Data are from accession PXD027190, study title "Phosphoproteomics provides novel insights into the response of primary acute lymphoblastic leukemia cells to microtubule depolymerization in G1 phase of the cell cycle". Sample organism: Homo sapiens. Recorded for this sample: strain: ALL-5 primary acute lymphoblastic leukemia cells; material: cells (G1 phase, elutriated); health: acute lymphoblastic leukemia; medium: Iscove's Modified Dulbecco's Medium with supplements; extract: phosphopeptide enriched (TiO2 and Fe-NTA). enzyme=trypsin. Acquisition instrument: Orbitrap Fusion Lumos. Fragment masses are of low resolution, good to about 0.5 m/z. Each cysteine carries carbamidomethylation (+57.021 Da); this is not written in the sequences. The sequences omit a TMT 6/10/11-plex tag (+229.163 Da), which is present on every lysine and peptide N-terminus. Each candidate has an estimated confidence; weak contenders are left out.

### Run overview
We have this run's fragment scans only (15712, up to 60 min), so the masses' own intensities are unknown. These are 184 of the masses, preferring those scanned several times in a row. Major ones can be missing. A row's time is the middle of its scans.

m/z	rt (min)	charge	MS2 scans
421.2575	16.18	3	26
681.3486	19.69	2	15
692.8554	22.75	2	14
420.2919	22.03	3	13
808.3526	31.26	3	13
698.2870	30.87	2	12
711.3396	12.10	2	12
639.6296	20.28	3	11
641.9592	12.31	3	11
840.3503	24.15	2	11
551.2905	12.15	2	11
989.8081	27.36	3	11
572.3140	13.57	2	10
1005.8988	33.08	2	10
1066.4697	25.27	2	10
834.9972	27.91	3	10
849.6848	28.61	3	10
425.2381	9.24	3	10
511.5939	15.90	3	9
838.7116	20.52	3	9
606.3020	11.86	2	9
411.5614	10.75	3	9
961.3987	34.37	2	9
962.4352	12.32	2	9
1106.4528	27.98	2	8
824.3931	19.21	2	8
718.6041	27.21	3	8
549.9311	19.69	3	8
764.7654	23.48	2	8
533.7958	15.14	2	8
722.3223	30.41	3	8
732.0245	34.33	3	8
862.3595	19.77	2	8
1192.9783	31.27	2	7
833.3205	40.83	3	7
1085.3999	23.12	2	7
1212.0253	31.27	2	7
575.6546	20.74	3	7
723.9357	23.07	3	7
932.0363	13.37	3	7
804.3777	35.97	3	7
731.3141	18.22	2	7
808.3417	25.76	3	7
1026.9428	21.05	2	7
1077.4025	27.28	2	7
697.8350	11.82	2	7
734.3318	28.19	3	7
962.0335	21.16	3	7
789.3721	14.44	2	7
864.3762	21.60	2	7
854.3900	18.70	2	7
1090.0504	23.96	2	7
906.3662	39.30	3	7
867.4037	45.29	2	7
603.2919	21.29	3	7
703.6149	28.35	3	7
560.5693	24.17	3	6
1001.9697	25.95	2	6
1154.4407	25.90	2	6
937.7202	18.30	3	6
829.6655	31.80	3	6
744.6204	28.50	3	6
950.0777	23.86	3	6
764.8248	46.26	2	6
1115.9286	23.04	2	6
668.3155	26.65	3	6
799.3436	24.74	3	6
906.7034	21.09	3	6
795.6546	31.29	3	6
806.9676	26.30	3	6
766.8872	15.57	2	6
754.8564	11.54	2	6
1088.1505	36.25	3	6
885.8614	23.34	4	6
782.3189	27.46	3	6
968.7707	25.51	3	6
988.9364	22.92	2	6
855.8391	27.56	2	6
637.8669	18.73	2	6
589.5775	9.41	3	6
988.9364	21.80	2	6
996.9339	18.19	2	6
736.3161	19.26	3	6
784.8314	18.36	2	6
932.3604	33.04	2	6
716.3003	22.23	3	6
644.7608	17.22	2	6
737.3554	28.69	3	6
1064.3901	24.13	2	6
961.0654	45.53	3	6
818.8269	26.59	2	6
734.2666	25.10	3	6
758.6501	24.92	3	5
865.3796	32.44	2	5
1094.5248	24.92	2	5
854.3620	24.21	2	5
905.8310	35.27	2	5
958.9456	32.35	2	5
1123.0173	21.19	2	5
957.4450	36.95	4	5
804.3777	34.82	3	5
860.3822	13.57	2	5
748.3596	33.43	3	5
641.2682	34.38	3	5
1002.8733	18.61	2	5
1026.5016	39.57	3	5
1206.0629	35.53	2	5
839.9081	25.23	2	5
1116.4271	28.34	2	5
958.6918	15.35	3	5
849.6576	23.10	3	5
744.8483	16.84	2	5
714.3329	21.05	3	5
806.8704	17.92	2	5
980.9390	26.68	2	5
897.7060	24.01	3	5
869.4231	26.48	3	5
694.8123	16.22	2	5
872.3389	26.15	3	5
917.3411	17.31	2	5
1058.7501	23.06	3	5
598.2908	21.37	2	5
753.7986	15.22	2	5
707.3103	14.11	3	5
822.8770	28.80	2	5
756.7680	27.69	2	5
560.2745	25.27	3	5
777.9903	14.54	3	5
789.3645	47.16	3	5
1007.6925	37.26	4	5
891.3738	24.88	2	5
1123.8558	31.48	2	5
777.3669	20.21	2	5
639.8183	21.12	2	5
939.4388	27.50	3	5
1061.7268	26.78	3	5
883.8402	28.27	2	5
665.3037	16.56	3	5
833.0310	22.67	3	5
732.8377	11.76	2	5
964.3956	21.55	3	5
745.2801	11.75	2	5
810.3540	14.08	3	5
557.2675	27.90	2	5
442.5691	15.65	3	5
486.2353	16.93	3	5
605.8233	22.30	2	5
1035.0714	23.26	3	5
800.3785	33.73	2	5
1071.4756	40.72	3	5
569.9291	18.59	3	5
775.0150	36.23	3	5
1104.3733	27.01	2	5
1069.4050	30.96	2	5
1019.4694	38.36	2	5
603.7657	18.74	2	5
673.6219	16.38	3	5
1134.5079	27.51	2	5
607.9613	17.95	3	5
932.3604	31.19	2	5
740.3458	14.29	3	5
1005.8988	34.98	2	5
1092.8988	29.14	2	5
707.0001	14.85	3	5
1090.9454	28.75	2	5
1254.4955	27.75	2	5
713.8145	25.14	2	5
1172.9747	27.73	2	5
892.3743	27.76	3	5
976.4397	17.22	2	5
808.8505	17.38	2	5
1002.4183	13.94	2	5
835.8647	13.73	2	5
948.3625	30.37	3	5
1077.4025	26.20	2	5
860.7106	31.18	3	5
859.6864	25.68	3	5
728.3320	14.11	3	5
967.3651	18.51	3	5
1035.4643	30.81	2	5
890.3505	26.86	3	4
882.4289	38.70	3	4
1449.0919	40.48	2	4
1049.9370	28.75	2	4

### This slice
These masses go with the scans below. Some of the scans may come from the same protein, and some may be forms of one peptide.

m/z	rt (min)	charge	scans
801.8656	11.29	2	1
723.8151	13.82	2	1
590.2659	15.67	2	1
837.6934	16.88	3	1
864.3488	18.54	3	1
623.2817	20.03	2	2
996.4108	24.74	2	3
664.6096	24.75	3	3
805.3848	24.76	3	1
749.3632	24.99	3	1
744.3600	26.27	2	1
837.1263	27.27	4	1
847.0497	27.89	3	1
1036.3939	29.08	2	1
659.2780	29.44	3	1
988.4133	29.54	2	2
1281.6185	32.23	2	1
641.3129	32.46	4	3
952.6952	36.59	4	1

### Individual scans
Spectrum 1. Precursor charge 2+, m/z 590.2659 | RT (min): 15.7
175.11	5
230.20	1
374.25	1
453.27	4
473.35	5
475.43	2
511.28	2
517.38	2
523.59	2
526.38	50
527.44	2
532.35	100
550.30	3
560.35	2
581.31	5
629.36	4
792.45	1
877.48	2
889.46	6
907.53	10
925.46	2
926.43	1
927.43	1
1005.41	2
What each peak is: 175.11 [y1 +R]; 453.27 [y3 +YD]; 374.25 [b2 +GS]; 473.35 [b3 +V]; 560.35 [b4 +S]; 1005.41 [b7 +S[Phospho]YD]; 629.36 [b5-H3PO4]; 792.45 [b6-H3PO4]; 907.53 [b7-H3PO4]; 532.35 [a4]; 581.31 [p-H2O++]
Sequences that fit:
1) GSVSS[Phospho]YDR - fairly high, 85%
2) GSVS[Phospho]SYDR - very low, 5%

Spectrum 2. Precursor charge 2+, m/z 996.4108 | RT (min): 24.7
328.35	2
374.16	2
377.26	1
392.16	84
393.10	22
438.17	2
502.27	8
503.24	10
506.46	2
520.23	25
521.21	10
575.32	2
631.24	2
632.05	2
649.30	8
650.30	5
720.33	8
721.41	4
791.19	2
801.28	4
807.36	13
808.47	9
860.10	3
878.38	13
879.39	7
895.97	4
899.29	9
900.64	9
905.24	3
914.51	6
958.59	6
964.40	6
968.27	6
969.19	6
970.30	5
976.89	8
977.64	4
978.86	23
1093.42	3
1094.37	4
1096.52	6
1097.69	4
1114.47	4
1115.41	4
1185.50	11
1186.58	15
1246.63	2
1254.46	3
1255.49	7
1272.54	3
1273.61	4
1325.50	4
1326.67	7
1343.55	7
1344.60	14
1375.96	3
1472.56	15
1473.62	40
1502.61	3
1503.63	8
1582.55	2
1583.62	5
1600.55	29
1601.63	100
What each peak is: 392.16 [y3 +PEM[Oxidation]]; 520.23 [y4 +Q]; 649.30 [y5 +E]; 720.33 [y6 +A]; 807.36 [y7 +S]; 878.38 [y8 +A]; 1093.42 [y10 +SQ]; 377.26 [b1 +F]; 899.29 [b5]; 1114.47 [b7 +SQ]; 1185.50 [b8 +A]; 1272.54 [b9 +S]; 1343.55 [b10 +A]; 1472.56 [b11 +E]; 1600.55 [b12 +Q]; 374.16 [y3-H2O]; 502.27 [y4-H2O]; 503.24 [y4-NH3]; 631.24 [y5-H2O]; 575.32 [b3-H3PO4]; 801.28 [b5-H3PO4]; 968.27 [b6-H2O]; 1096.52 [b7-H2O]; 1254.46 [b9-H2O]; 1255.49 [b9-NH3]; 1325.50 [b10-H2O]; 1326.67 [b10-NH3]; 1502.61 [b12-H3PO4]; 1583.62 [b12-NH3]; 393.10 [y3 iso1]; 521.21 [y4 iso1]; 721.41 [y6 iso1]; 808.47 [y7 iso1]; 879.39 [y8 iso1]; 1097.69 [b7-H2O iso1]
Sequences that fit:
1) FES[Phospho]PESQASAEQPEM[Oxidation] - high, 99%

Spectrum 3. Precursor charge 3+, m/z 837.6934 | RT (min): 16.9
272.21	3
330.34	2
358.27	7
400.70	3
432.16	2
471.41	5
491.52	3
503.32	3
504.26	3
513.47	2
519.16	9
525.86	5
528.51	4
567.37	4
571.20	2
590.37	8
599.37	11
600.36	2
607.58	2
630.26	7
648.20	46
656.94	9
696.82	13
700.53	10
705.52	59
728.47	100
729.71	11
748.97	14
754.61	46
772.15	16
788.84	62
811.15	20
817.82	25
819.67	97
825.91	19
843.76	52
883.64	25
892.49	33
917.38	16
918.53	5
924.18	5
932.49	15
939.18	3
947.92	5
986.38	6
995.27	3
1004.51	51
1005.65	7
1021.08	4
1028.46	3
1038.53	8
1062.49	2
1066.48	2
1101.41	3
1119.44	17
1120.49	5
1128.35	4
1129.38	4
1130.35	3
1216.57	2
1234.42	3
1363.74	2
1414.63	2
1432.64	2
What each peak is: 272.21 [y2 +PR]; 432.16 [y3 +C]; 519.16 [y4 +S]; 648.20 [y5 +E]; 917.38 [y8 +PGD]; 1004.51 [y9 +S]; 1119.44 [y10 +D]; 1234.42 [y11 +D]; 843.76 [y14++ +RS[Phospho]E]; 892.49 [y15++ +P]; 1021.08 [y18++ +GAE]; 358.27 [b1 +Q]; 471.41 [b2 +L]; 528.51 [b3 +G]; 599.37 [b4 +A]; 728.47 [b5 +E]; 491.52 [b7++ +PR]; 696.82 [b10++ +S[Phospho]ED]; 754.61 [b11++ +D]; 932.49 [b15++]; 630.26 [y5-H2O]; 986.38 [y9-H2O]; 1101.41 [y10-H2O]; 1432.64 [y13-H3PO4]; 1028.46 [y19-H3PO4++]; 525.86 [b8-H3PO4++]; 590.37 [b9-H3PO4++]; 705.52 [b11-H3PO4++]; 748.97 [b12-H3PO4++]; 788.84 [b12-H2O++]; 825.91 [b14-H3PO4++]; 700.53 [a5]; 883.64 [b15-H3PO4++ or y15-H2O++]; 600.36 [b4 iso1]; 918.53 [y8 iso1]; 1005.65 [y9 iso1]
Sequences that fit:
1) QLGAEPRS[Phospho]EDDSPGDESCPR - high, 99%

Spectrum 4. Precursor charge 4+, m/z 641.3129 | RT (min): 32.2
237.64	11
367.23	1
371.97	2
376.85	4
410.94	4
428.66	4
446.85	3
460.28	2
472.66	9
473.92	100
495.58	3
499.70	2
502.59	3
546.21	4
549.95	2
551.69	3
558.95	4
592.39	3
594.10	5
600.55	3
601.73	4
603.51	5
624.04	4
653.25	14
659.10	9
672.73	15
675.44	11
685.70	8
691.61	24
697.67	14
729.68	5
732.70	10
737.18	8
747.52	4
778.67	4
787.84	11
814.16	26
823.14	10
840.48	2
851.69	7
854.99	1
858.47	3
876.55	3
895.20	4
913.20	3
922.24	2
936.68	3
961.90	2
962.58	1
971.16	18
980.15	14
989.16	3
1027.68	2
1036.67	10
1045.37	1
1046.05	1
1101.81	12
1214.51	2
What each peak is: 237.64 [y2++ +PK]; 1214.51 [b8]; 672.73 [b9++ +E]; 823.14 [b12++ +ETA]; 814.16 [b12-H2O++]; 980.15 [b16-H2O++]; 1036.67 [b17-H2O++]; 460.28 [a2]
Sequences that fit:
1) EELMS[Phospho]SDLEETAGSTSIPK - low, 45%
2) EELMSS[Phospho]DLEETAGSTSIPK - very low, 35%
3) EELMSSDLEETAGSTS[Phospho]IPK - very low, 5%
4) something else - very low, 15%

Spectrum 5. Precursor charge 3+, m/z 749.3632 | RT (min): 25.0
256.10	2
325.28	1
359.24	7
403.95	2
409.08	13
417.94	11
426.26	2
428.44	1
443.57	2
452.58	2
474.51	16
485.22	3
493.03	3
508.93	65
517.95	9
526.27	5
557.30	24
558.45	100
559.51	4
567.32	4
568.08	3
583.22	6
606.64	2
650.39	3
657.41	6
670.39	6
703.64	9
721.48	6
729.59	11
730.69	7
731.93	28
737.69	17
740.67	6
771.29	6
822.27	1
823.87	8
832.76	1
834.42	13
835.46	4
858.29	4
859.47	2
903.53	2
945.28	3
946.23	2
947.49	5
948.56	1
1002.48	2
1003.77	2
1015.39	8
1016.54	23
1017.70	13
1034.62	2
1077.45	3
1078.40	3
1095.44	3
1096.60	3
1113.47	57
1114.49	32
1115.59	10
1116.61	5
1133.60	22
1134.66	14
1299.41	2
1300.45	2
What each peak is: 359.24 [y3 +PSR]; 526.27 [y4 +S[Phospho]]; 583.22 [y5 +G]; 670.39 [y6 +S]; 771.29 [y7 +T]; 858.29 [y8 +S]; 945.28 [y9 +S]; 508.93 [y10++ +A]; 1113.47 [y11 +P]; 557.30 [y11++]; 650.39 [y13++ +SV]; 721.48 [b5]; 834.42 [b6 +I]; 417.94 [b6++]; 947.49 [b7 +I]; 474.51 [b7++]; 1034.62 [b8 +S]; 517.95 [b8++]; 1133.60 [b9 +V]; 485.22 [y5-H3PO4]; 1095.44 [y11-H2O]; 729.59 [b13-H2O++]; 1016.54 [b8-H2O or y10]; 835.46 [b6 iso1]; 859.47 [y8 iso1]; 946.23 [y9 iso1]; 948.56 [b7 iso1]; 1114.49 [y11 iso1]; 1134.66 [b9 iso1]
Sequences that fit:
1) TSSESIISVPASSTSGS[Phospho]PSR - fairly high, 90%
2) TSSESIISVPASSTSGSPS[Phospho]R - very low, 5%

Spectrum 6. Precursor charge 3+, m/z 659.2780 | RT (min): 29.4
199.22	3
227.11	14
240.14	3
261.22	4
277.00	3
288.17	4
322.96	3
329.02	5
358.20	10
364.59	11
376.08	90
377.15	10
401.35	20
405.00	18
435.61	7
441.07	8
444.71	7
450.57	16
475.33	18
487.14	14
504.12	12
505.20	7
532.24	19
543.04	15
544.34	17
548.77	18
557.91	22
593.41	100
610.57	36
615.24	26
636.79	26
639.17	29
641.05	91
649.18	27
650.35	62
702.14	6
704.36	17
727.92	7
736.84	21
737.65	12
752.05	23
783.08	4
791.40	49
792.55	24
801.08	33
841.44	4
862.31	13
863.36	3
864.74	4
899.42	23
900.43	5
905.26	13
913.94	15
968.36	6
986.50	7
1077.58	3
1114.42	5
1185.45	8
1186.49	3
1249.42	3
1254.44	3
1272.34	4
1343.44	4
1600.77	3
Against scan 2, this peptide measures about 15.99 Da lighter. The peaks in common include that scan's b5, b7, b8, b10 and b12. Shifted by that mass: that scan's y3 to 376.08, y4 to 504.12, y6 to 704.36, y7 to 791.40, y8 to 862.31.
What each peak is: 376.08 [y3 +PEM]; 504.12 [y4 +Q]; 704.36 [y6 +AE]; 791.40 [y7 +S]; 862.31 [y8 +A]; 1077.58 [y10 +SQ]; 899.42 [b5]; 986.50 [b6 +S]; 1114.42 [b7 +Q]; 557.91 [b7++]; 1185.45 [b8 +A]; 593.41 [b8++]; 636.79 [b9++ +S]; 1343.44 [b10 +A]; 736.84 [b11++ +E]; 1600.77 [b12 +Q]; 801.08 [b12++]; 913.94 [b14++ +PE]; 261.22 [y2-H2O]; 358.20 [y3-H2O]; 487.14 [y4-NH3]; 615.24 [y5-H2O]; 401.35 [b5-H3PO4++]; 968.36 [b6-H2O]; 548.77 [b7-H2O++]; 544.34 [b8-H3PO4++]; 727.92 [b11-H2O++]; 752.05 [b12-H3PO4++]; 905.26 [b14-H2O++]; 792.55 [y7 iso1]; 863.36 [y8 iso1]; 900.43 [b5 iso1]; 1186.49 [b8 iso1]
Sequences that fit:
1) FES[Phospho]PESQASAEQPEM - high, 99%

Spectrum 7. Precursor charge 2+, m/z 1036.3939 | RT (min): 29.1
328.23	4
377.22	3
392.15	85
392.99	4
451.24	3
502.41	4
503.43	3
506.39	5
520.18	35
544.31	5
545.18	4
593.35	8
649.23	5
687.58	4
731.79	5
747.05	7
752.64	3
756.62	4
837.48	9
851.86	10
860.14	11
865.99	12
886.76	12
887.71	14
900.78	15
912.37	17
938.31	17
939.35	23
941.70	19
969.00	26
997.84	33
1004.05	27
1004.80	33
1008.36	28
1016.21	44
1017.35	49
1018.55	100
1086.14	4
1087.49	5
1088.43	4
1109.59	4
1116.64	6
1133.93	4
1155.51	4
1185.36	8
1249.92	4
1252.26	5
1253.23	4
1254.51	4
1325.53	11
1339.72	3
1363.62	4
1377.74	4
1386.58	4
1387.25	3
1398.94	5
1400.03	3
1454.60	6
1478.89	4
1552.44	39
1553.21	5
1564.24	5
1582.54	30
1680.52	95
Against scan 2, the neutral mass is about 79.97 Da heavier. Shared peaks include that scan's b1, b8, y3, y4 and y5. Moved by the same mass: scan 2's b11 to 1552.44, b12 to 1680.52.
What each peak is: 392.15 [y3 +PEM[Oxidation]]; 520.18 [y4 +Q]; 649.23 [y5 +E]; 377.22 [b1 +F]; 506.39 [b2 +E]; 593.35 [b3 +S]; 1185.36 [b8]; 1552.44 [b11 +S[Phospho]AE]; 1680.52 [b12 +Q]; 860.14 [y8-H3PO4]; 1155.51 [y10-H3PO4]; 1087.49 [b8-H3PO4]; 1254.51 [b9-H3PO4]; 1325.53 [b10-H3PO4]; 1454.60 [b11-H3PO4]; 1582.54 [b12-H3PO4]; 392.99 [y3 iso1]; 1088.43 [b8-H3PO4 iso1]
Sequences that fit:
1) FESPES[Phospho]QAS[Phospho]AEQPEM[Oxidation] - fairly high, 85%
2) FES[Phospho]PESQAS[Phospho]AEQPEM[Oxidation] - very low, 15%

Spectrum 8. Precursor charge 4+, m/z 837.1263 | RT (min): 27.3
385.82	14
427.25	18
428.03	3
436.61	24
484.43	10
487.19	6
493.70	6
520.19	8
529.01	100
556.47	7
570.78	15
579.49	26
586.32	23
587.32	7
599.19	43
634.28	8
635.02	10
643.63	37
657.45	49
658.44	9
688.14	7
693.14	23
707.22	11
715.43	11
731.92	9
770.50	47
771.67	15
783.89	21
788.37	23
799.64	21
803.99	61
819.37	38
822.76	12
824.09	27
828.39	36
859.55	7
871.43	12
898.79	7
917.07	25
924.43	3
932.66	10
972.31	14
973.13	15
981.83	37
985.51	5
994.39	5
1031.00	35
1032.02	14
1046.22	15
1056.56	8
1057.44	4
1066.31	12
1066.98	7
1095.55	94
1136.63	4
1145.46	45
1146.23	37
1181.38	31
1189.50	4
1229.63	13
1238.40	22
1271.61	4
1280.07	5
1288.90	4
What each peak is: 715.43 [y12++]; 822.76 [y14++ +SQ]; 917.07 [y16++ +ST]; 981.83 [y17++ +E]; 1031.00 [y18++ +V]; 1066.31 [y19++ +A]; 1145.46 [y21++ +TG]; 1181.38 [y22++ +A]; 1238.40 [y23++ +N]; 1288.90 [y24++ +T]; 859.55 [y24+++]; 586.32 [b4]; 657.45 [b5 +A]; 770.50 [b6 +L]; 871.43 [b7 +T]; 1056.56 [b9 +NA]; 529.01 [b9++]; 643.63 [b12++ +TGA]; 693.14 [b13++ +V]; 788.37 [y6-H3PO4]; 1046.22 [y20-H3PO4++]; 1136.63 [y21-H2O++]; 587.32 [b4 iso1]; 658.44 [b5 iso1]; 771.67 [b6 iso1]; 1057.44 [b9 iso1]
Sequences that fit:
1) AEGVALTNATGAVESTSQAGDRGSVS[Phospho]S[Phospho]YDR - very low, 25%
2) AEGVALTNATGAVESTSQAGDRGS[Phospho]VSS[Phospho]YDR - very low, 20%
3) AEGVALTNATGAVESTSQAGDRGS[Phospho]VS[Phospho]SYDR - very low, 15%
4) AEGVALTNATGAVESTSQAGDRGSVS[Phospho]SY[Phospho]DR - very low, 10%
5) something else - very low, 30%

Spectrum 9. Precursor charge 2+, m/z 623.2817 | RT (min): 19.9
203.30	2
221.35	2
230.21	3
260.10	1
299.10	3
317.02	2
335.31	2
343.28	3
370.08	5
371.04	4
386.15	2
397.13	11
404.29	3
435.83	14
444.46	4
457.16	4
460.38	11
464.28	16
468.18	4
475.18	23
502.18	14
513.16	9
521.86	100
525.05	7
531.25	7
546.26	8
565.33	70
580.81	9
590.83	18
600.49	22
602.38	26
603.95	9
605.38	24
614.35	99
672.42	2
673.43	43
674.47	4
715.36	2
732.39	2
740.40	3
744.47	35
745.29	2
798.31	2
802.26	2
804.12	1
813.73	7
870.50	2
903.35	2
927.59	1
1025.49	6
What each peak is: 335.31 [y4]; 502.18 [y5 +S[Phospho]]; 715.36 [y8 +AAA]; 802.26 [y9 +S]; 903.35 [y10 +T]; 343.28 [b1 +I]; 444.46 [b2 +T]; 531.25 [b3 +S]; 602.38 [b4 +A]; 673.43 [b5 +A]; 744.47 [b6 +A]; 1025.49 [b9 +S[Phospho]GG]; 260.10 [y3-H2O]; 404.29 [y5-H3PO4]; 475.18 [y6-H3PO4]; 546.26 [y7-H3PO4]; 870.50 [b8-H3PO4]; 927.59 [b9-H3PO4]; 614.35 [p-H2O++]; 674.47 [b5 iso1]; 745.29 [b6 iso1]
Sequences that fit:
1) ITSAAAS[Phospho]GGDS - high, 99%

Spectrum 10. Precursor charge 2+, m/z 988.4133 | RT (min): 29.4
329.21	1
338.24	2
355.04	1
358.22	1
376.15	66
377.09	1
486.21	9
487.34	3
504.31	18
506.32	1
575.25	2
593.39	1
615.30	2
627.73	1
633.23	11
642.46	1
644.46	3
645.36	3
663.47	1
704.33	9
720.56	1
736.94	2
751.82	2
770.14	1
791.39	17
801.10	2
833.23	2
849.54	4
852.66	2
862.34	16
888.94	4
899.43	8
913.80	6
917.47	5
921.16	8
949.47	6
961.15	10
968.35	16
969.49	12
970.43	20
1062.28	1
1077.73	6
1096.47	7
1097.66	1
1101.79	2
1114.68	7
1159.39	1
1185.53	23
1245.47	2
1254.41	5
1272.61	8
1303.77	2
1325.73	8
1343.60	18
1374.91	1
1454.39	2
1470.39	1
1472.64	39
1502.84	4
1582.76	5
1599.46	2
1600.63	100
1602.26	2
Same neutral mass as scan 6, at another charge and at about the same time. Recurring here: that scan's b8, b10, b12, y3, y4, y6, y7 and y8.
What each peak is: 376.15 [y3 +PEM]; 504.31 [y4 +Q]; 633.23 [y5 +E]; 704.33 [y6 +A]; 791.39 [y7 +S]; 862.34 [y8 +A]; 1303.77 [y12]; 506.32 [b2 +FE]; 899.43 [b5 +S[Phospho]PE]; 1114.68 [b7 +SQ]; 1185.53 [b8 +A]; 1272.61 [b9 +S]; 1343.60 [b10 +A]; 1472.64 [b11 +E]; 1600.63 [b12 +Q]; 486.21 [y4-H2O]; 575.25 [b3-H3PO4]; 968.35 [b6-H2O]; 1096.47 [b7-H2O]; 1254.41 [b9-H2O]; 1325.73 [b10-H2O]; 1502.84 [b12-H3PO4]; 1582.76 [b12-H2O]; 645.36 [a3]; 377.09 [y3 iso1]; 487.34 [y4-H2O iso1]; 969.49 [b6-H2O iso1]; 1097.66 [b7-H2O iso1]
Sequences that fit:
1) FES[Phospho]PESQASAEQPEM - high, 99%

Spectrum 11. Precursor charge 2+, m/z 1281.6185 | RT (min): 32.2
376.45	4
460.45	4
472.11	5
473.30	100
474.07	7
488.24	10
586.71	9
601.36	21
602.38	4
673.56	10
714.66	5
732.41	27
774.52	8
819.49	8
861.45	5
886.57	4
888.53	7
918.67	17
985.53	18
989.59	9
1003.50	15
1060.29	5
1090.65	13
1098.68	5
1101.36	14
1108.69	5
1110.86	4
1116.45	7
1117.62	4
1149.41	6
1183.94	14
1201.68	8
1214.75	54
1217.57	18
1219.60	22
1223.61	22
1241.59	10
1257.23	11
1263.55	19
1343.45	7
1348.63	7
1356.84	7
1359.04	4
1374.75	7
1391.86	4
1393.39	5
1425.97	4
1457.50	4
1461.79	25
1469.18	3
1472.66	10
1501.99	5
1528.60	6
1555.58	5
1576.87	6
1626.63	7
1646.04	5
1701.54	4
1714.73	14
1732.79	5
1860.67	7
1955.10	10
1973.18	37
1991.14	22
What each peak is: 376.45 [y1 +K]; 473.30 [y2 +P]; 673.56 [y4 +SI]; 774.52 [y5 +T]; 861.45 [y6 +S]; 918.67 [y7 +G]; 989.59 [y8 +A]; 1090.65 [y9 +T]; 1219.60 [y10 +E]; 1348.63 [y11 +E]; 1461.79 [y12 +L]; 1576.87 [y13 +D]; 488.24 [b2 +EE]; 601.36 [b3 +L]; 732.41 [b4 +M]; 819.49 [b5 +S]; 1101.36 [b7 +S[Phospho]D]; 1214.75 [b8 +L]; 1343.45 [b9 +E]; 1472.66 [b10 +E]; 1201.68 [y10-H2O]; 1646.04 [y14-H3PO4]; 1732.79 [y15-H3PO4]; 888.53 [b6-H3PO4]; 1003.50 [b7-H3PO4]; 1116.45 [b8-H3PO4]; 1374.75 [b10-H3PO4]; 1555.58 [b11-H2O]; 1626.63 [b12-H2O]; 602.38 [b3 iso1]; 1117.62 [b8-H3PO4 iso1]
Sequences that fit:
1) EELMSS[Phospho]DLEETAGSTSIPK - fairly high, 85%
2) EELMS[Phospho]SDLEETAGSTSIPK - very low, 10%

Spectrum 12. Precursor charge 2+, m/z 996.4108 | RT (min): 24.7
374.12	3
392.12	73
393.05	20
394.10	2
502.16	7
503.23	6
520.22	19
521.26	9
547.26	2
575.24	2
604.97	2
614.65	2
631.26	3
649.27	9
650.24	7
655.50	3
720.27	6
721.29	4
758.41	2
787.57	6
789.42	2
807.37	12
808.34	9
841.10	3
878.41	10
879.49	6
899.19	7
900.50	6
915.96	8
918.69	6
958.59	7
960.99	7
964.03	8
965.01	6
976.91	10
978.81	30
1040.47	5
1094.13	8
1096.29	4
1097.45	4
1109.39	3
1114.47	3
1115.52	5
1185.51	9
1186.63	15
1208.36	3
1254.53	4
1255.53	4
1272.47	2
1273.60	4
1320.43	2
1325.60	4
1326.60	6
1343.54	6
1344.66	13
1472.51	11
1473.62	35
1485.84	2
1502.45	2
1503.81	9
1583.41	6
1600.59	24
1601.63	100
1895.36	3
The same precursor as scan 2 and at about the same time. Recurring here: that scan's b11, b12, y3, y4, y5, y6, y7 and y8.
What each peak is: 392.12 [y3 +PEM[Oxidation]]; 520.22 [y4 +Q]; 649.27 [y5 +E]; 720.27 [y6 +A]; 807.37 [y7 +S]; 878.41 [y8 +A]; 1114.47 [b7]; 1185.51 [b8 +A]; 1272.47 [b9 +S]; 1343.54 [b10 +A]; 1472.51 [b11 +E]; 1600.59 [b12 +Q]; 374.12 [y3-H2O]; 502.16 [y4-H2O]; 631.26 [y5-H2O]; 789.42 [y7-H2O]; 575.24 [b3-H3PO4]; 1097.45 [b7-NH3]; 1254.53 [b9-H2O]; 1255.53 [b9-NH3]; 1325.60 [b10-H2O]; 1326.60 [b10-NH3]; 393.05 [y3 iso1]; 521.26 [y4 iso1]; 879.49 [y8 iso1]
Sequences that fit:
1) FES[Phospho]PESQASAEQPEM[Oxidation] - high, 98%

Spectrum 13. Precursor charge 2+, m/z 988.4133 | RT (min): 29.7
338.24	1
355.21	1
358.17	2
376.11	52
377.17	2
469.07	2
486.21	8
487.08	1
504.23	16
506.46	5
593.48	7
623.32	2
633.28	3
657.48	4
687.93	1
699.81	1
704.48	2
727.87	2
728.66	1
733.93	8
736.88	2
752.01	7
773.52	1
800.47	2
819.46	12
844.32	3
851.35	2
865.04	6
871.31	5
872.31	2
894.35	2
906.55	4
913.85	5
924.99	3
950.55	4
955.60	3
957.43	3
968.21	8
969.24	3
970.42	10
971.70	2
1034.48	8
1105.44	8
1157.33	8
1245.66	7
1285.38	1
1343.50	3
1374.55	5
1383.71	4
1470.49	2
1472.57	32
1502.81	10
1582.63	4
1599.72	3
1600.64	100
Same precursor as scan 10 and at about the same time. A modification may sit on another residue here, which would move the fragments between the two sites. Recurring here: that scan's b2, b10, b11, b12, y3, y4 and y5.
What each peak is: 376.11 [y3 +PEM]; 504.23 [y4 +Q]; 633.28 [y5 +E]; 871.31 [y7 +S[Phospho]A]; 1157.33 [y10 +SQA]; 1383.71 [y12 +PE]; 1470.49 [y13 +S]; 506.46 [b2 +FE]; 593.48 [b3 +S]; 819.46 [b5 +PE]; 906.55 [b6 +S]; 1034.48 [b7 +Q]; 1105.44 [b8 +A]; 1343.50 [b10 +S[Phospho]A]; 1472.57 [b11 +E]; 1600.64 [b12 +Q]; 486.21 [y4-H2O]; 844.32 [y8-H3PO4]; 1245.66 [b10-H3PO4]; 1374.55 [b11-H3PO4]; 1502.81 [b12-H3PO4]; 487.08 [y4-H2O iso1]; 872.31 [y7 iso1]
Sequences that fit:
1) FESPESQAS[Phospho]AEQPEM - high, 99%

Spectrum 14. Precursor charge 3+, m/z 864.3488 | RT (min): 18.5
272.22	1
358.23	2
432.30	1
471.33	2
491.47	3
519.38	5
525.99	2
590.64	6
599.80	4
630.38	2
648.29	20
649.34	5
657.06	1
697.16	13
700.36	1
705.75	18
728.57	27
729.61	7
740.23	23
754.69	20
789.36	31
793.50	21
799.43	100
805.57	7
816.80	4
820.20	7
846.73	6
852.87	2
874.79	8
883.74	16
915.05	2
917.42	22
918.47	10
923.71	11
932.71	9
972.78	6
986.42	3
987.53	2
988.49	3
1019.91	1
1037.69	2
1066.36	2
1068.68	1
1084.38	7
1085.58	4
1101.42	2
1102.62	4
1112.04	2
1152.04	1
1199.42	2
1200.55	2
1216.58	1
Relative to scan 3, this peptide measures about 79.97 Da heavier. Recurring here: that scan's b5, b7++, b10++, b11++, y4, y5 and y8. Moved by the same mass, divided by the ion's charge: scan 3's y9 to 1084.38, y10 to 1199.42, y15++ to 932.71.
What each peak is: 519.38 [y4]; 648.29 [y5 +E]; 820.20 [y7 +GD]; 917.42 [y8 +P]; 1084.38 [y9 +S[Phospho]]; 1199.42 [y10 +D]; 932.71 [y15++]; 728.57 [b5]; 491.47 [b7++ +PR]; 697.16 [b10++ +S[Phospho]ED]; 754.69 [b11++ +D]; 986.42 [y9-H3PO4]; 1066.36 [y9-H2O]; 1101.42 [y10-H3PO4]; 874.79 [y14-H2O++]; 590.64 [b9-H3PO4++]; 705.75 [b11-H3PO4++]; 883.74 [y14++ or y15-H3PO4++]; 649.34 [y5 iso1]; 729.61 [b5 iso1]; 918.47 [y8 iso1]; 1200.55 [y10 iso1]
Sequences that fit:
1) QLGAEPRS[Phospho]EDDS[Phospho]PGDESCPR - high, 99%

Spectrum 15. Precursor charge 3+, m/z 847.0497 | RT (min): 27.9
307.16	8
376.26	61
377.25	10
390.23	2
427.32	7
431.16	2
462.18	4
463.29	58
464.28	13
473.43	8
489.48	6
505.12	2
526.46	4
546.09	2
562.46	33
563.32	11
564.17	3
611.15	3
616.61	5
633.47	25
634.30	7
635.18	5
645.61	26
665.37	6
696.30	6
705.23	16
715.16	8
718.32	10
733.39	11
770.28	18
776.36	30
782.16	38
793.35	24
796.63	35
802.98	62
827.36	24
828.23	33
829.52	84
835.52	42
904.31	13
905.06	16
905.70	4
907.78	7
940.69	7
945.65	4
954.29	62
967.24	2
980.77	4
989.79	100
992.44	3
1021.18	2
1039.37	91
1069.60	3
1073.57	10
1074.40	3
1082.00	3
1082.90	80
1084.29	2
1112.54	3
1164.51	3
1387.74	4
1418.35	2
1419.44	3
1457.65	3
What each peak is: 376.26 [y1 +K]; 463.29 [y2 +S]; 562.46 [y3 +V]; 633.47 [y4 +A]; 992.44 [y7 +MEV]; 390.23 [b1 +C]; 645.61 [b10++]; 1418.35 [b11 +E]; 904.31 [b14++ +EME]; 954.29 [b15++ +V]; 989.79 [b16++ +A]; 1039.37 [b17++ +V]; 1082.90 [b18++ +S]; 307.16 [b4-H3PO4++]; 546.09 [b9-H3PO4++]; 905.06 [b15-H3PO4++]; 940.69 [b16-H3PO4++]; 1073.57 [b18-H2O++]; 718.32 [y11-H2O++ or y11-NH3++]; 770.28 [y12++ or a5]; 377.25 [y1 iso1]; 464.28 [y2 iso1]; 563.32 [y3 iso1]; 634.30 [y4 iso1]
Sequences that fit:
1) CGS[Phospho]PSDSSTTEEMEVAVSK - very low, 35%
2) CGSPSDS[Phospho]STTEEMEVAVSK - very low, 30%
3) CGSPSDSS[Phospho]TTEEMEVAVSK - very low, 15%
4) CGSPS[Phospho]DSSTTEEMEVAVSK - very low, 10%

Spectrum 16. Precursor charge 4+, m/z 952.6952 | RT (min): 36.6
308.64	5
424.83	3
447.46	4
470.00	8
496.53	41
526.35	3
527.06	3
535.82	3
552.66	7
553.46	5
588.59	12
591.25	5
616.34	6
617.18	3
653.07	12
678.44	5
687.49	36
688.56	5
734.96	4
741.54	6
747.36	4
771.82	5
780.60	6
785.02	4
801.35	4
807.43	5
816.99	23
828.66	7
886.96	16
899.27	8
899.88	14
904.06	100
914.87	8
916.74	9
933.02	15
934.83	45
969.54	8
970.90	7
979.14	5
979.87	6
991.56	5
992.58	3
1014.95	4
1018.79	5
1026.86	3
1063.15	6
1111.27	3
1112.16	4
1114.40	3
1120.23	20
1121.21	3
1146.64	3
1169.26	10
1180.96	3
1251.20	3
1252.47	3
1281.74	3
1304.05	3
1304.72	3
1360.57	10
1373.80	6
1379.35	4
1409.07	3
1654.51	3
What each peak is: 470.00 [y6++]; 526.35 [y7++ +I]; 886.96 [y13++]; 1169.26 [y18++]; 1252.47 [y19++ +S[Phospho]]; 1409.07 [y22++ +LAE]; 1654.51 [y26++]; 616.34 [b3 +RDD]; 308.64 [b3++]; 991.56 [b6 +FLD]; 496.53 [b6++]; 588.59 [b8++ +LA]; 1304.72 [b9 +E]; 653.07 [b9++]; 785.02 [b11++ +S[Phospho]P]; 979.14 [y15-H3PO4++]; 1360.57 [y22-H3PO4++]; 1373.80 [b10-H3PO4]; 687.49 [b10-H3PO4++]; 828.66 [b13-H3PO4++]; 969.54 [b15-H3PO4++]; 1120.23 [y18-H3PO4++ or y17++]; 617.18 [b3 iso1]; 992.58 [b6 iso1]
Sequences that fit:
1) RDDFLDLAES[Phospho]PNAS[Phospho]DTECSDEIPLKVPR - fairly high, 95%

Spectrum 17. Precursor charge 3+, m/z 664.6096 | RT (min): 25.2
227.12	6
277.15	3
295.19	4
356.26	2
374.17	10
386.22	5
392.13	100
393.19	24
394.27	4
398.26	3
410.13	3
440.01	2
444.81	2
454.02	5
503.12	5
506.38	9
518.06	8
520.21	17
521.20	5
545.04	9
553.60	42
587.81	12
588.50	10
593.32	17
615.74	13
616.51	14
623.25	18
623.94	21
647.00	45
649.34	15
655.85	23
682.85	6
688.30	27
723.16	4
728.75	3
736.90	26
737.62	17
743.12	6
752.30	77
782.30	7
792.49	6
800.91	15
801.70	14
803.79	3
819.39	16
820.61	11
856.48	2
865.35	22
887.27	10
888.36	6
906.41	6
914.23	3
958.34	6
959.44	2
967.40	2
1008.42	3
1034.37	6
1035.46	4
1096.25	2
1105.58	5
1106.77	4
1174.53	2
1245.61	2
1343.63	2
Same neutral mass as scan 2, at another charge and at about the same time. A modification may sit on another residue here, which would move the fragments between the two sites. Recurring here: that scan's b10, y3, y4 and y5.
What each peak is: 295.19 [y2 +EM[Oxidation]]; 392.13 [y3 +P]; 520.21 [y4 +Q]; 649.34 [y5 +E]; 887.27 [y7 +S[Phospho]A]; 958.34 [y8 +A]; 506.38 [b2 +FE]; 593.32 [b3 +S]; 819.39 [b5 +PE]; 906.41 [b6 +S]; 1034.37 [b7 +Q]; 1105.58 [b8 +A]; 553.60 [b8++]; 1343.63 [b10 +S[Phospho]A]; 736.90 [b11++ +E]; 277.15 [y2-H2O]; 374.17 [y3-H2O]; 503.12 [y4-NH3]; 1174.53 [b9-H3PO4]; 587.81 [b9-H3PO4++]; 1245.61 [b10-H3PO4]; 623.25 [b10-H3PO4++]; 688.30 [b11-H3PO4++]; 752.30 [b12-H3PO4++]; 865.35 [b14-H3PO4++]; 393.19 [y3 iso1]; 521.20 [y4 iso1]; 959.44 [y8 iso1]; 1035.46 [b7 iso1]
Sequences that fit:
1) FESPESQAS[Phospho]AEQPEM[Oxidation] - high, 99%

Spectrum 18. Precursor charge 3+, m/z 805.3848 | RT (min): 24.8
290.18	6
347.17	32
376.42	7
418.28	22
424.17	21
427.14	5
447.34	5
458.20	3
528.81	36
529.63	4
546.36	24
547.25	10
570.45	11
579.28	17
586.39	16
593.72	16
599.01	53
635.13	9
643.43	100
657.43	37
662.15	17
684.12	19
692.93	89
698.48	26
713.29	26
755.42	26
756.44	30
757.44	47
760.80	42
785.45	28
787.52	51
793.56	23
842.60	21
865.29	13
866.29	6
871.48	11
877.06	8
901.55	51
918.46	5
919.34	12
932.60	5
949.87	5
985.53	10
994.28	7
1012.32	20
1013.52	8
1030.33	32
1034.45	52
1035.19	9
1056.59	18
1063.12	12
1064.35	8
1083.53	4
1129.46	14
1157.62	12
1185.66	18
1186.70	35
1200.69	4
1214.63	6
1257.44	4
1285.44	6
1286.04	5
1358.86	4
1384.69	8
What each peak is: 290.18 [y2 +DR]; 347.17 [y3 +G]; 418.28 [y4 +A]; 546.36 [y5 +Q]; 713.29 [y6 +S[Phospho]]; 901.55 [y8 +ST]; 1030.33 [y9 +E]; 1129.46 [y10 +V]; 1200.69 [y11 +A]; 1257.44 [y12 +G]; 586.39 [b4]; 657.43 [b5 +A]; 871.48 [b7 +LT]; 1056.59 [b9 +NA]; 528.81 [b9++]; 1157.62 [b10 +T]; 1214.63 [b11 +G]; 643.43 [b12++ +A]; 1384.69 [b13 +V]; 692.93 [b13++]; 757.44 [b14++ +E]; 1034.45 [b19++]; 1063.12 [b20++ +G]; 932.60 [y9-H3PO4]; 1012.32 [y9-H2O]; 599.01 [b11-H2O++]; 684.12 [b13-H2O++]; 842.60 [b16-H2O++]; 985.53 [b8 or b19-H3PO4++]; 547.25 [y5 iso1]; 1013.52 [y9-H2O iso1]
Sequences that fit:
1) AEGVALTNATGAVESTS[Phospho]QAGDR - medium, 70%
2) AEGVALTNATGAVES[Phospho]TSQAGDR - very low, 15%
3) AEGVALTNATGAVEST[Phospho]SQAGDR - very low, 15%

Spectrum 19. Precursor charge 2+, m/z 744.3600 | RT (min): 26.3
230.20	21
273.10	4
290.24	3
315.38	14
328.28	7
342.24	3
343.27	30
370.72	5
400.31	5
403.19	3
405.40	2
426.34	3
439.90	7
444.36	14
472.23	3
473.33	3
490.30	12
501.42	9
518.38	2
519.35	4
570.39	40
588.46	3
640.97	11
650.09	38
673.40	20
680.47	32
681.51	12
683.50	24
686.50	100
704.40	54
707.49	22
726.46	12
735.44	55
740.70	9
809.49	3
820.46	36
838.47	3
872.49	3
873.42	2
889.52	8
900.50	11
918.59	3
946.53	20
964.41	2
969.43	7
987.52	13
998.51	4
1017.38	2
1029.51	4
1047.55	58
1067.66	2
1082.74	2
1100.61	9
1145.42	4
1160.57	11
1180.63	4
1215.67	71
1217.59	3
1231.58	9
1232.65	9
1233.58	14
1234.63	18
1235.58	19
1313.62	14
What each peak is: 290.24 [y2 +DR]; 403.19 [y3 +I]; 490.30 [y4 +S]; 707.49 [y6 +GC]; 820.46 [y7 +L]; 1145.42 [y10 +TGS[Phospho]]; 343.27 [b1 +L]; 444.36 [b2 +T]; 501.42 [b3 +G]; 838.47 [b6 +S[Phospho]LG]; 998.51 [b7 +C]; 1313.62 [b10 +SID]; 273.10 [y2-NH3]; 472.23 [y4-H2O]; 889.52 [y8-H3PO4]; 969.43 [y8-H2O]; 946.53 [y9-H3PO4]; 1047.55 [y10-H3PO4]; 426.34 [b2-H2O]; 570.39 [b4-H3PO4]; 683.50 [b5-H3PO4]; 900.50 [b7-H3PO4]; 1067.66 [b8-H2O]; 1100.61 [b9-H3PO4]; 1180.63 [b9-H2O]; 1215.67 [b10-H3PO4]; 315.38 [a1]; 987.52 [b8-H3PO4 or y8]; 735.44 [p-H2O++]
Sequences that fit:
1) LTGS[Phospho]LGCSIDR - high, 99%

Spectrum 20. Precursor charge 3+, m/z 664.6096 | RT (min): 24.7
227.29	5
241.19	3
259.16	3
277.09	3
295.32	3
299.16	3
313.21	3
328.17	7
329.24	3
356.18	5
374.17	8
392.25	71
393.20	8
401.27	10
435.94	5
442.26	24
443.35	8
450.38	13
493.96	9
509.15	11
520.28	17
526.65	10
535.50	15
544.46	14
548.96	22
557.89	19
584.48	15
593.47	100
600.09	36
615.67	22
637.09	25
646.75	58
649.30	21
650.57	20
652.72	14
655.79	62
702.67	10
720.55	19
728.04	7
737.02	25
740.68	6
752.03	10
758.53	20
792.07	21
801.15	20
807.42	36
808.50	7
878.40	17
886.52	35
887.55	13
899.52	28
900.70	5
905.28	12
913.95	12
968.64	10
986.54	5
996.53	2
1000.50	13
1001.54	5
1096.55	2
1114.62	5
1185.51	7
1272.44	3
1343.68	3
The same precursor as scan 17 and at about the same time. A modification may sit on another residue here, which would move the fragments between the two sites. The peaks in common include scan 17's b10, b11++, y2, y3, y4 and y5.
What each peak is: 295.32 [y2 +EM[Oxidation]]; 392.25 [y3 +P]; 520.28 [y4 +Q]; 649.30 [y5 +E]; 807.42 [y7 +SA]; 878.40 [y8 +A]; 899.52 [b5]; 450.38 [b5++]; 986.54 [b6 +S]; 493.96 [b6++]; 1114.62 [b7 +Q]; 557.89 [b7++]; 1185.51 [b8 +A]; 593.47 [b8++]; 637.09 [b9++ +S]; 1343.68 [b10 +A]; 737.02 [b11++ +E]; 801.15 [b12++ +Q]; 913.95 [b14++ +PE]; 277.09 [y2-H2O]; 374.17 [y3-H2O]; 1096.55 [b7-H2O]; 509.15 [b7-H3PO4++]; 548.96 [b7-H2O++]; 544.46 [b8-H3PO4++]; 584.48 [b8-H2O++]; 728.04 [b11-H2O++]; 752.03 [b12-H3PO4++]; 792.07 [b12-H2O++]; 393.20 [y3 iso1]; 808.50 [y7 iso1]; 900.70 [b5 iso1]
Sequences that fit:
1) FES[Phospho]PESQASAEQPEM[Oxidation] - high, 99%

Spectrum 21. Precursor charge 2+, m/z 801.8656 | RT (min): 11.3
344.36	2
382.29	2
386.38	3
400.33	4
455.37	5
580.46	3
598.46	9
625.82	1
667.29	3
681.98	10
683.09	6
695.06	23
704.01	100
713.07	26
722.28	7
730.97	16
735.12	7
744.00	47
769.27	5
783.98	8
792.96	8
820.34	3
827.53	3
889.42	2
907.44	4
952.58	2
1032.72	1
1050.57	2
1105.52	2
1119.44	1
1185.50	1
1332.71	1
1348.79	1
What each peak is: 400.33 [y3 +PQR]; 598.46 [y5 +PT]; 1050.57 [y9]; 386.38 [b1 +R]; 382.29 [y3-H2O]; 580.46 [y5-H2O]; 667.29 [y6-H3PO4]; 952.58 [y9-H3PO4]; 1119.44 [y10-H3PO4]; 455.37 [b2-H3PO4]; 820.34 [b5-H2O]; 907.44 [b6-H3PO4]; 1105.52 [b8-H3PO4]; 792.96 [p-H2O++]
Sequences that fit:
1) RS[Phospho]PTSS[Phospho]PTPQR - low, 55%
2) RS[Phospho]PTSSPT[Phospho]PQR - very low, 15%
3) RS[Phospho]PTS[Phospho]SPTPQR - very low, 15%
4) something else - very low, 15%

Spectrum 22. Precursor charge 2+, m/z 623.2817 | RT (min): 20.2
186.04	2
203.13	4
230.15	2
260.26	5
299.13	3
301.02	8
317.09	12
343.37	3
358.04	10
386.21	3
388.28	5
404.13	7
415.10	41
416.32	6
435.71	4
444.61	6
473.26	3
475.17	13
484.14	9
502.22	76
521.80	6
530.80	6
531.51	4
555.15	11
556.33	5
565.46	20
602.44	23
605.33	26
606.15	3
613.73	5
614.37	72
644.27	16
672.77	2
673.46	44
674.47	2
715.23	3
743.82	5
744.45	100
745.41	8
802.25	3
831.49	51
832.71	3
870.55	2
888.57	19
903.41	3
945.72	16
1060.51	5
Same precursor as scan 9 and at about the same time. A modification may sit on another residue here, which would move the fragments between the two sites. Shared peaks include scan 9's b3, b4, b5, b6, y5, y8, y9 and y10.
What each peak is: 186.04 [y1 +S[Phospho]]; 301.02 [y2 +D]; 358.04 [y3 +G]; 415.10 [y4 +G]; 502.22 [y5 +S]; 644.27 [y7 +AA]; 715.23 [y8 +A]; 802.25 [y9 +S]; 903.41 [y10 +T]; 343.37 [b1 +I]; 531.51 [b3 +TS]; 602.44 [b4 +A]; 673.46 [b5 +A]; 744.45 [b6 +A]; 831.49 [b7 +S]; 888.57 [b8 +G]; 945.72 [b9 +G]; 1060.51 [b10 +D]; 203.13 [y2-H3PO4]; 260.26 [y3-H3PO4]; 317.09 [y4-H3PO4]; 404.13 [y5-H3PO4]; 484.14 [y5-H2O]; 475.17 [y6-H3PO4]; 555.15 [y6-H2O]; 870.55 [b8-H2O]; 614.37 [p-H2O++]; 556.33 [y6-H2O iso1]; 674.47 [b5 iso1]; 745.41 [b6 iso1]
Sequences that fit:
1) ITSAAASGGDS[Phospho] - high, 99%

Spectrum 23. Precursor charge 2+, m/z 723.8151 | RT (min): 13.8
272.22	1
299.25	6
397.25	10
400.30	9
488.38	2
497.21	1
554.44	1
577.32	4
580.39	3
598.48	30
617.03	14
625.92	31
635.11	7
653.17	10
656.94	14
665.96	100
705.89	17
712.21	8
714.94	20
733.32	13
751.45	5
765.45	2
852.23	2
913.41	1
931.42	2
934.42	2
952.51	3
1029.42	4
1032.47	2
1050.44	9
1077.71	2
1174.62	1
What each peak is: 400.30 [y3 +PQR]; 598.48 [y5 +PT]; 852.23 [y7 +SS[Phospho]]; 1050.44 [y9 +PT]; 397.25 [b1 +S[Phospho]]; 580.39 [y5-H2O]; 952.51 [y9-H3PO4]; 1032.47 [y9-H2O]; 497.21 [b3-H3PO4]; 577.32 [b3-H2O]; 751.45 [b5-H3PO4]; 1029.42 [b7-H2O]; 1174.62 [b9-H3PO4]; 714.94 [p-H2O++]
Sequences that fit:
1) S[Phospho]PTSS[Phospho]PTPQR - fairly high, 90%
2) S[Phospho]PTSSPT[Phospho]PQR - very low, 5%

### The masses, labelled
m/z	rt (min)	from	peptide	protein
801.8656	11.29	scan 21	RS[Phospho]PTSS[Phospho]PTPQR (site uncertain)	DNM1
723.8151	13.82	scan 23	S[Phospho]PTSS[Phospho]PTPQR (site uncertain)	DNM1
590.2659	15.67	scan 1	GSVSS[Phospho]YDR (site uncertain)	PACSIN1
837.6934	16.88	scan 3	QLGAEPRS[Phospho]EDDSPGDESCPR	LYST
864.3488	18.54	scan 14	QLGAEPRS[Phospho]EDDS[Phospho]PGDESCPR	LYST
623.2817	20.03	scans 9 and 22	ITSAAASGGDS[Phospho]	GRAMD4
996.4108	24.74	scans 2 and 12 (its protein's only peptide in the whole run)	FES[Phospho]PESQASAEQPEM[Oxidation]	VPS26A (rests on one peptide)
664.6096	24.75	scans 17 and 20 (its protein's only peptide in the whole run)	FESPESQAS[Phospho]AEQPEM[Oxidation]	VPS26A (rests on one peptide)
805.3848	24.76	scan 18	AEGVALTNATGAVESTS[Phospho]QAGDR (site uncertain)	PACSIN1
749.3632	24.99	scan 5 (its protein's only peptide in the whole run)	TSSESIISVPASSTSGS[Phospho]PSR (site uncertain)	ABLIM2 (rests on one peptide)
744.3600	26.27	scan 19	LTGS[Phospho]LGCSIDR	LYST
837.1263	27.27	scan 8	AEGVALTNATGAVESTSQAGDRGSVS[Phospho]S[Phospho]YDR (only a guess)	PACSIN1, if the peptide is right
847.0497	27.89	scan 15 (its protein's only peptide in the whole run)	CGS[Phospho]PSDSSTTEEMEVAVSK (site uncertain)	AKT2 (rests on one peptide)
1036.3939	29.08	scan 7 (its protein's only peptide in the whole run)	FESPES[Phospho]QAS[Phospho]AEQPEM[Oxidation] (site uncertain)	VPS26A (rests on one peptide)
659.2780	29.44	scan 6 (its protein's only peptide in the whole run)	FES[Phospho]PESQASAEQPEM	VPS26A (rests on one peptide)
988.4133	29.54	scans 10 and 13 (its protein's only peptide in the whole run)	FESPESQAS[Phospho]AEQPEM	VPS26A (rests on one peptide)
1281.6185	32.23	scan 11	EELMSS[Phospho]DLEETAGSTSIPK (site uncertain)	NOP56
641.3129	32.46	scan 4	EELMS[Phospho]SDLEETAGSTSIPK (site uncertain)	NOP56
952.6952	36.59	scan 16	RDDFLDLAES[Phospho]PNAS[Phospho]DTECSDEIPLKVPR	GRAMD4

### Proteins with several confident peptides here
- Scans 1 and 18: 2 peptides of Protein kinase C and casein kinase substrate in neurons protein 1 (PACSIN1, Q9BY11). These scans cover residues 323-352 of its 444 residues. Scan 8 may belong here too.
- Scans 3, 14 and 19: 2 peptides of Lysosomal-trafficking regulator (LYST, Q99698). These scans cover residues 2121-2131 and 2206-2225 of its 3801 residues.
- Scans 9, 16 and 22: 2 peptides of GRAM domain-containing protein 4 (GRAMD4, Q6IC98). These scans cover residues 15-42 and 568-578 of its 578 residues.
- Scans 21 and 23: 2 peptides of Dynamin-1 (DNM1, Q05193). These scans cover residues 773-783 of its 864 residues.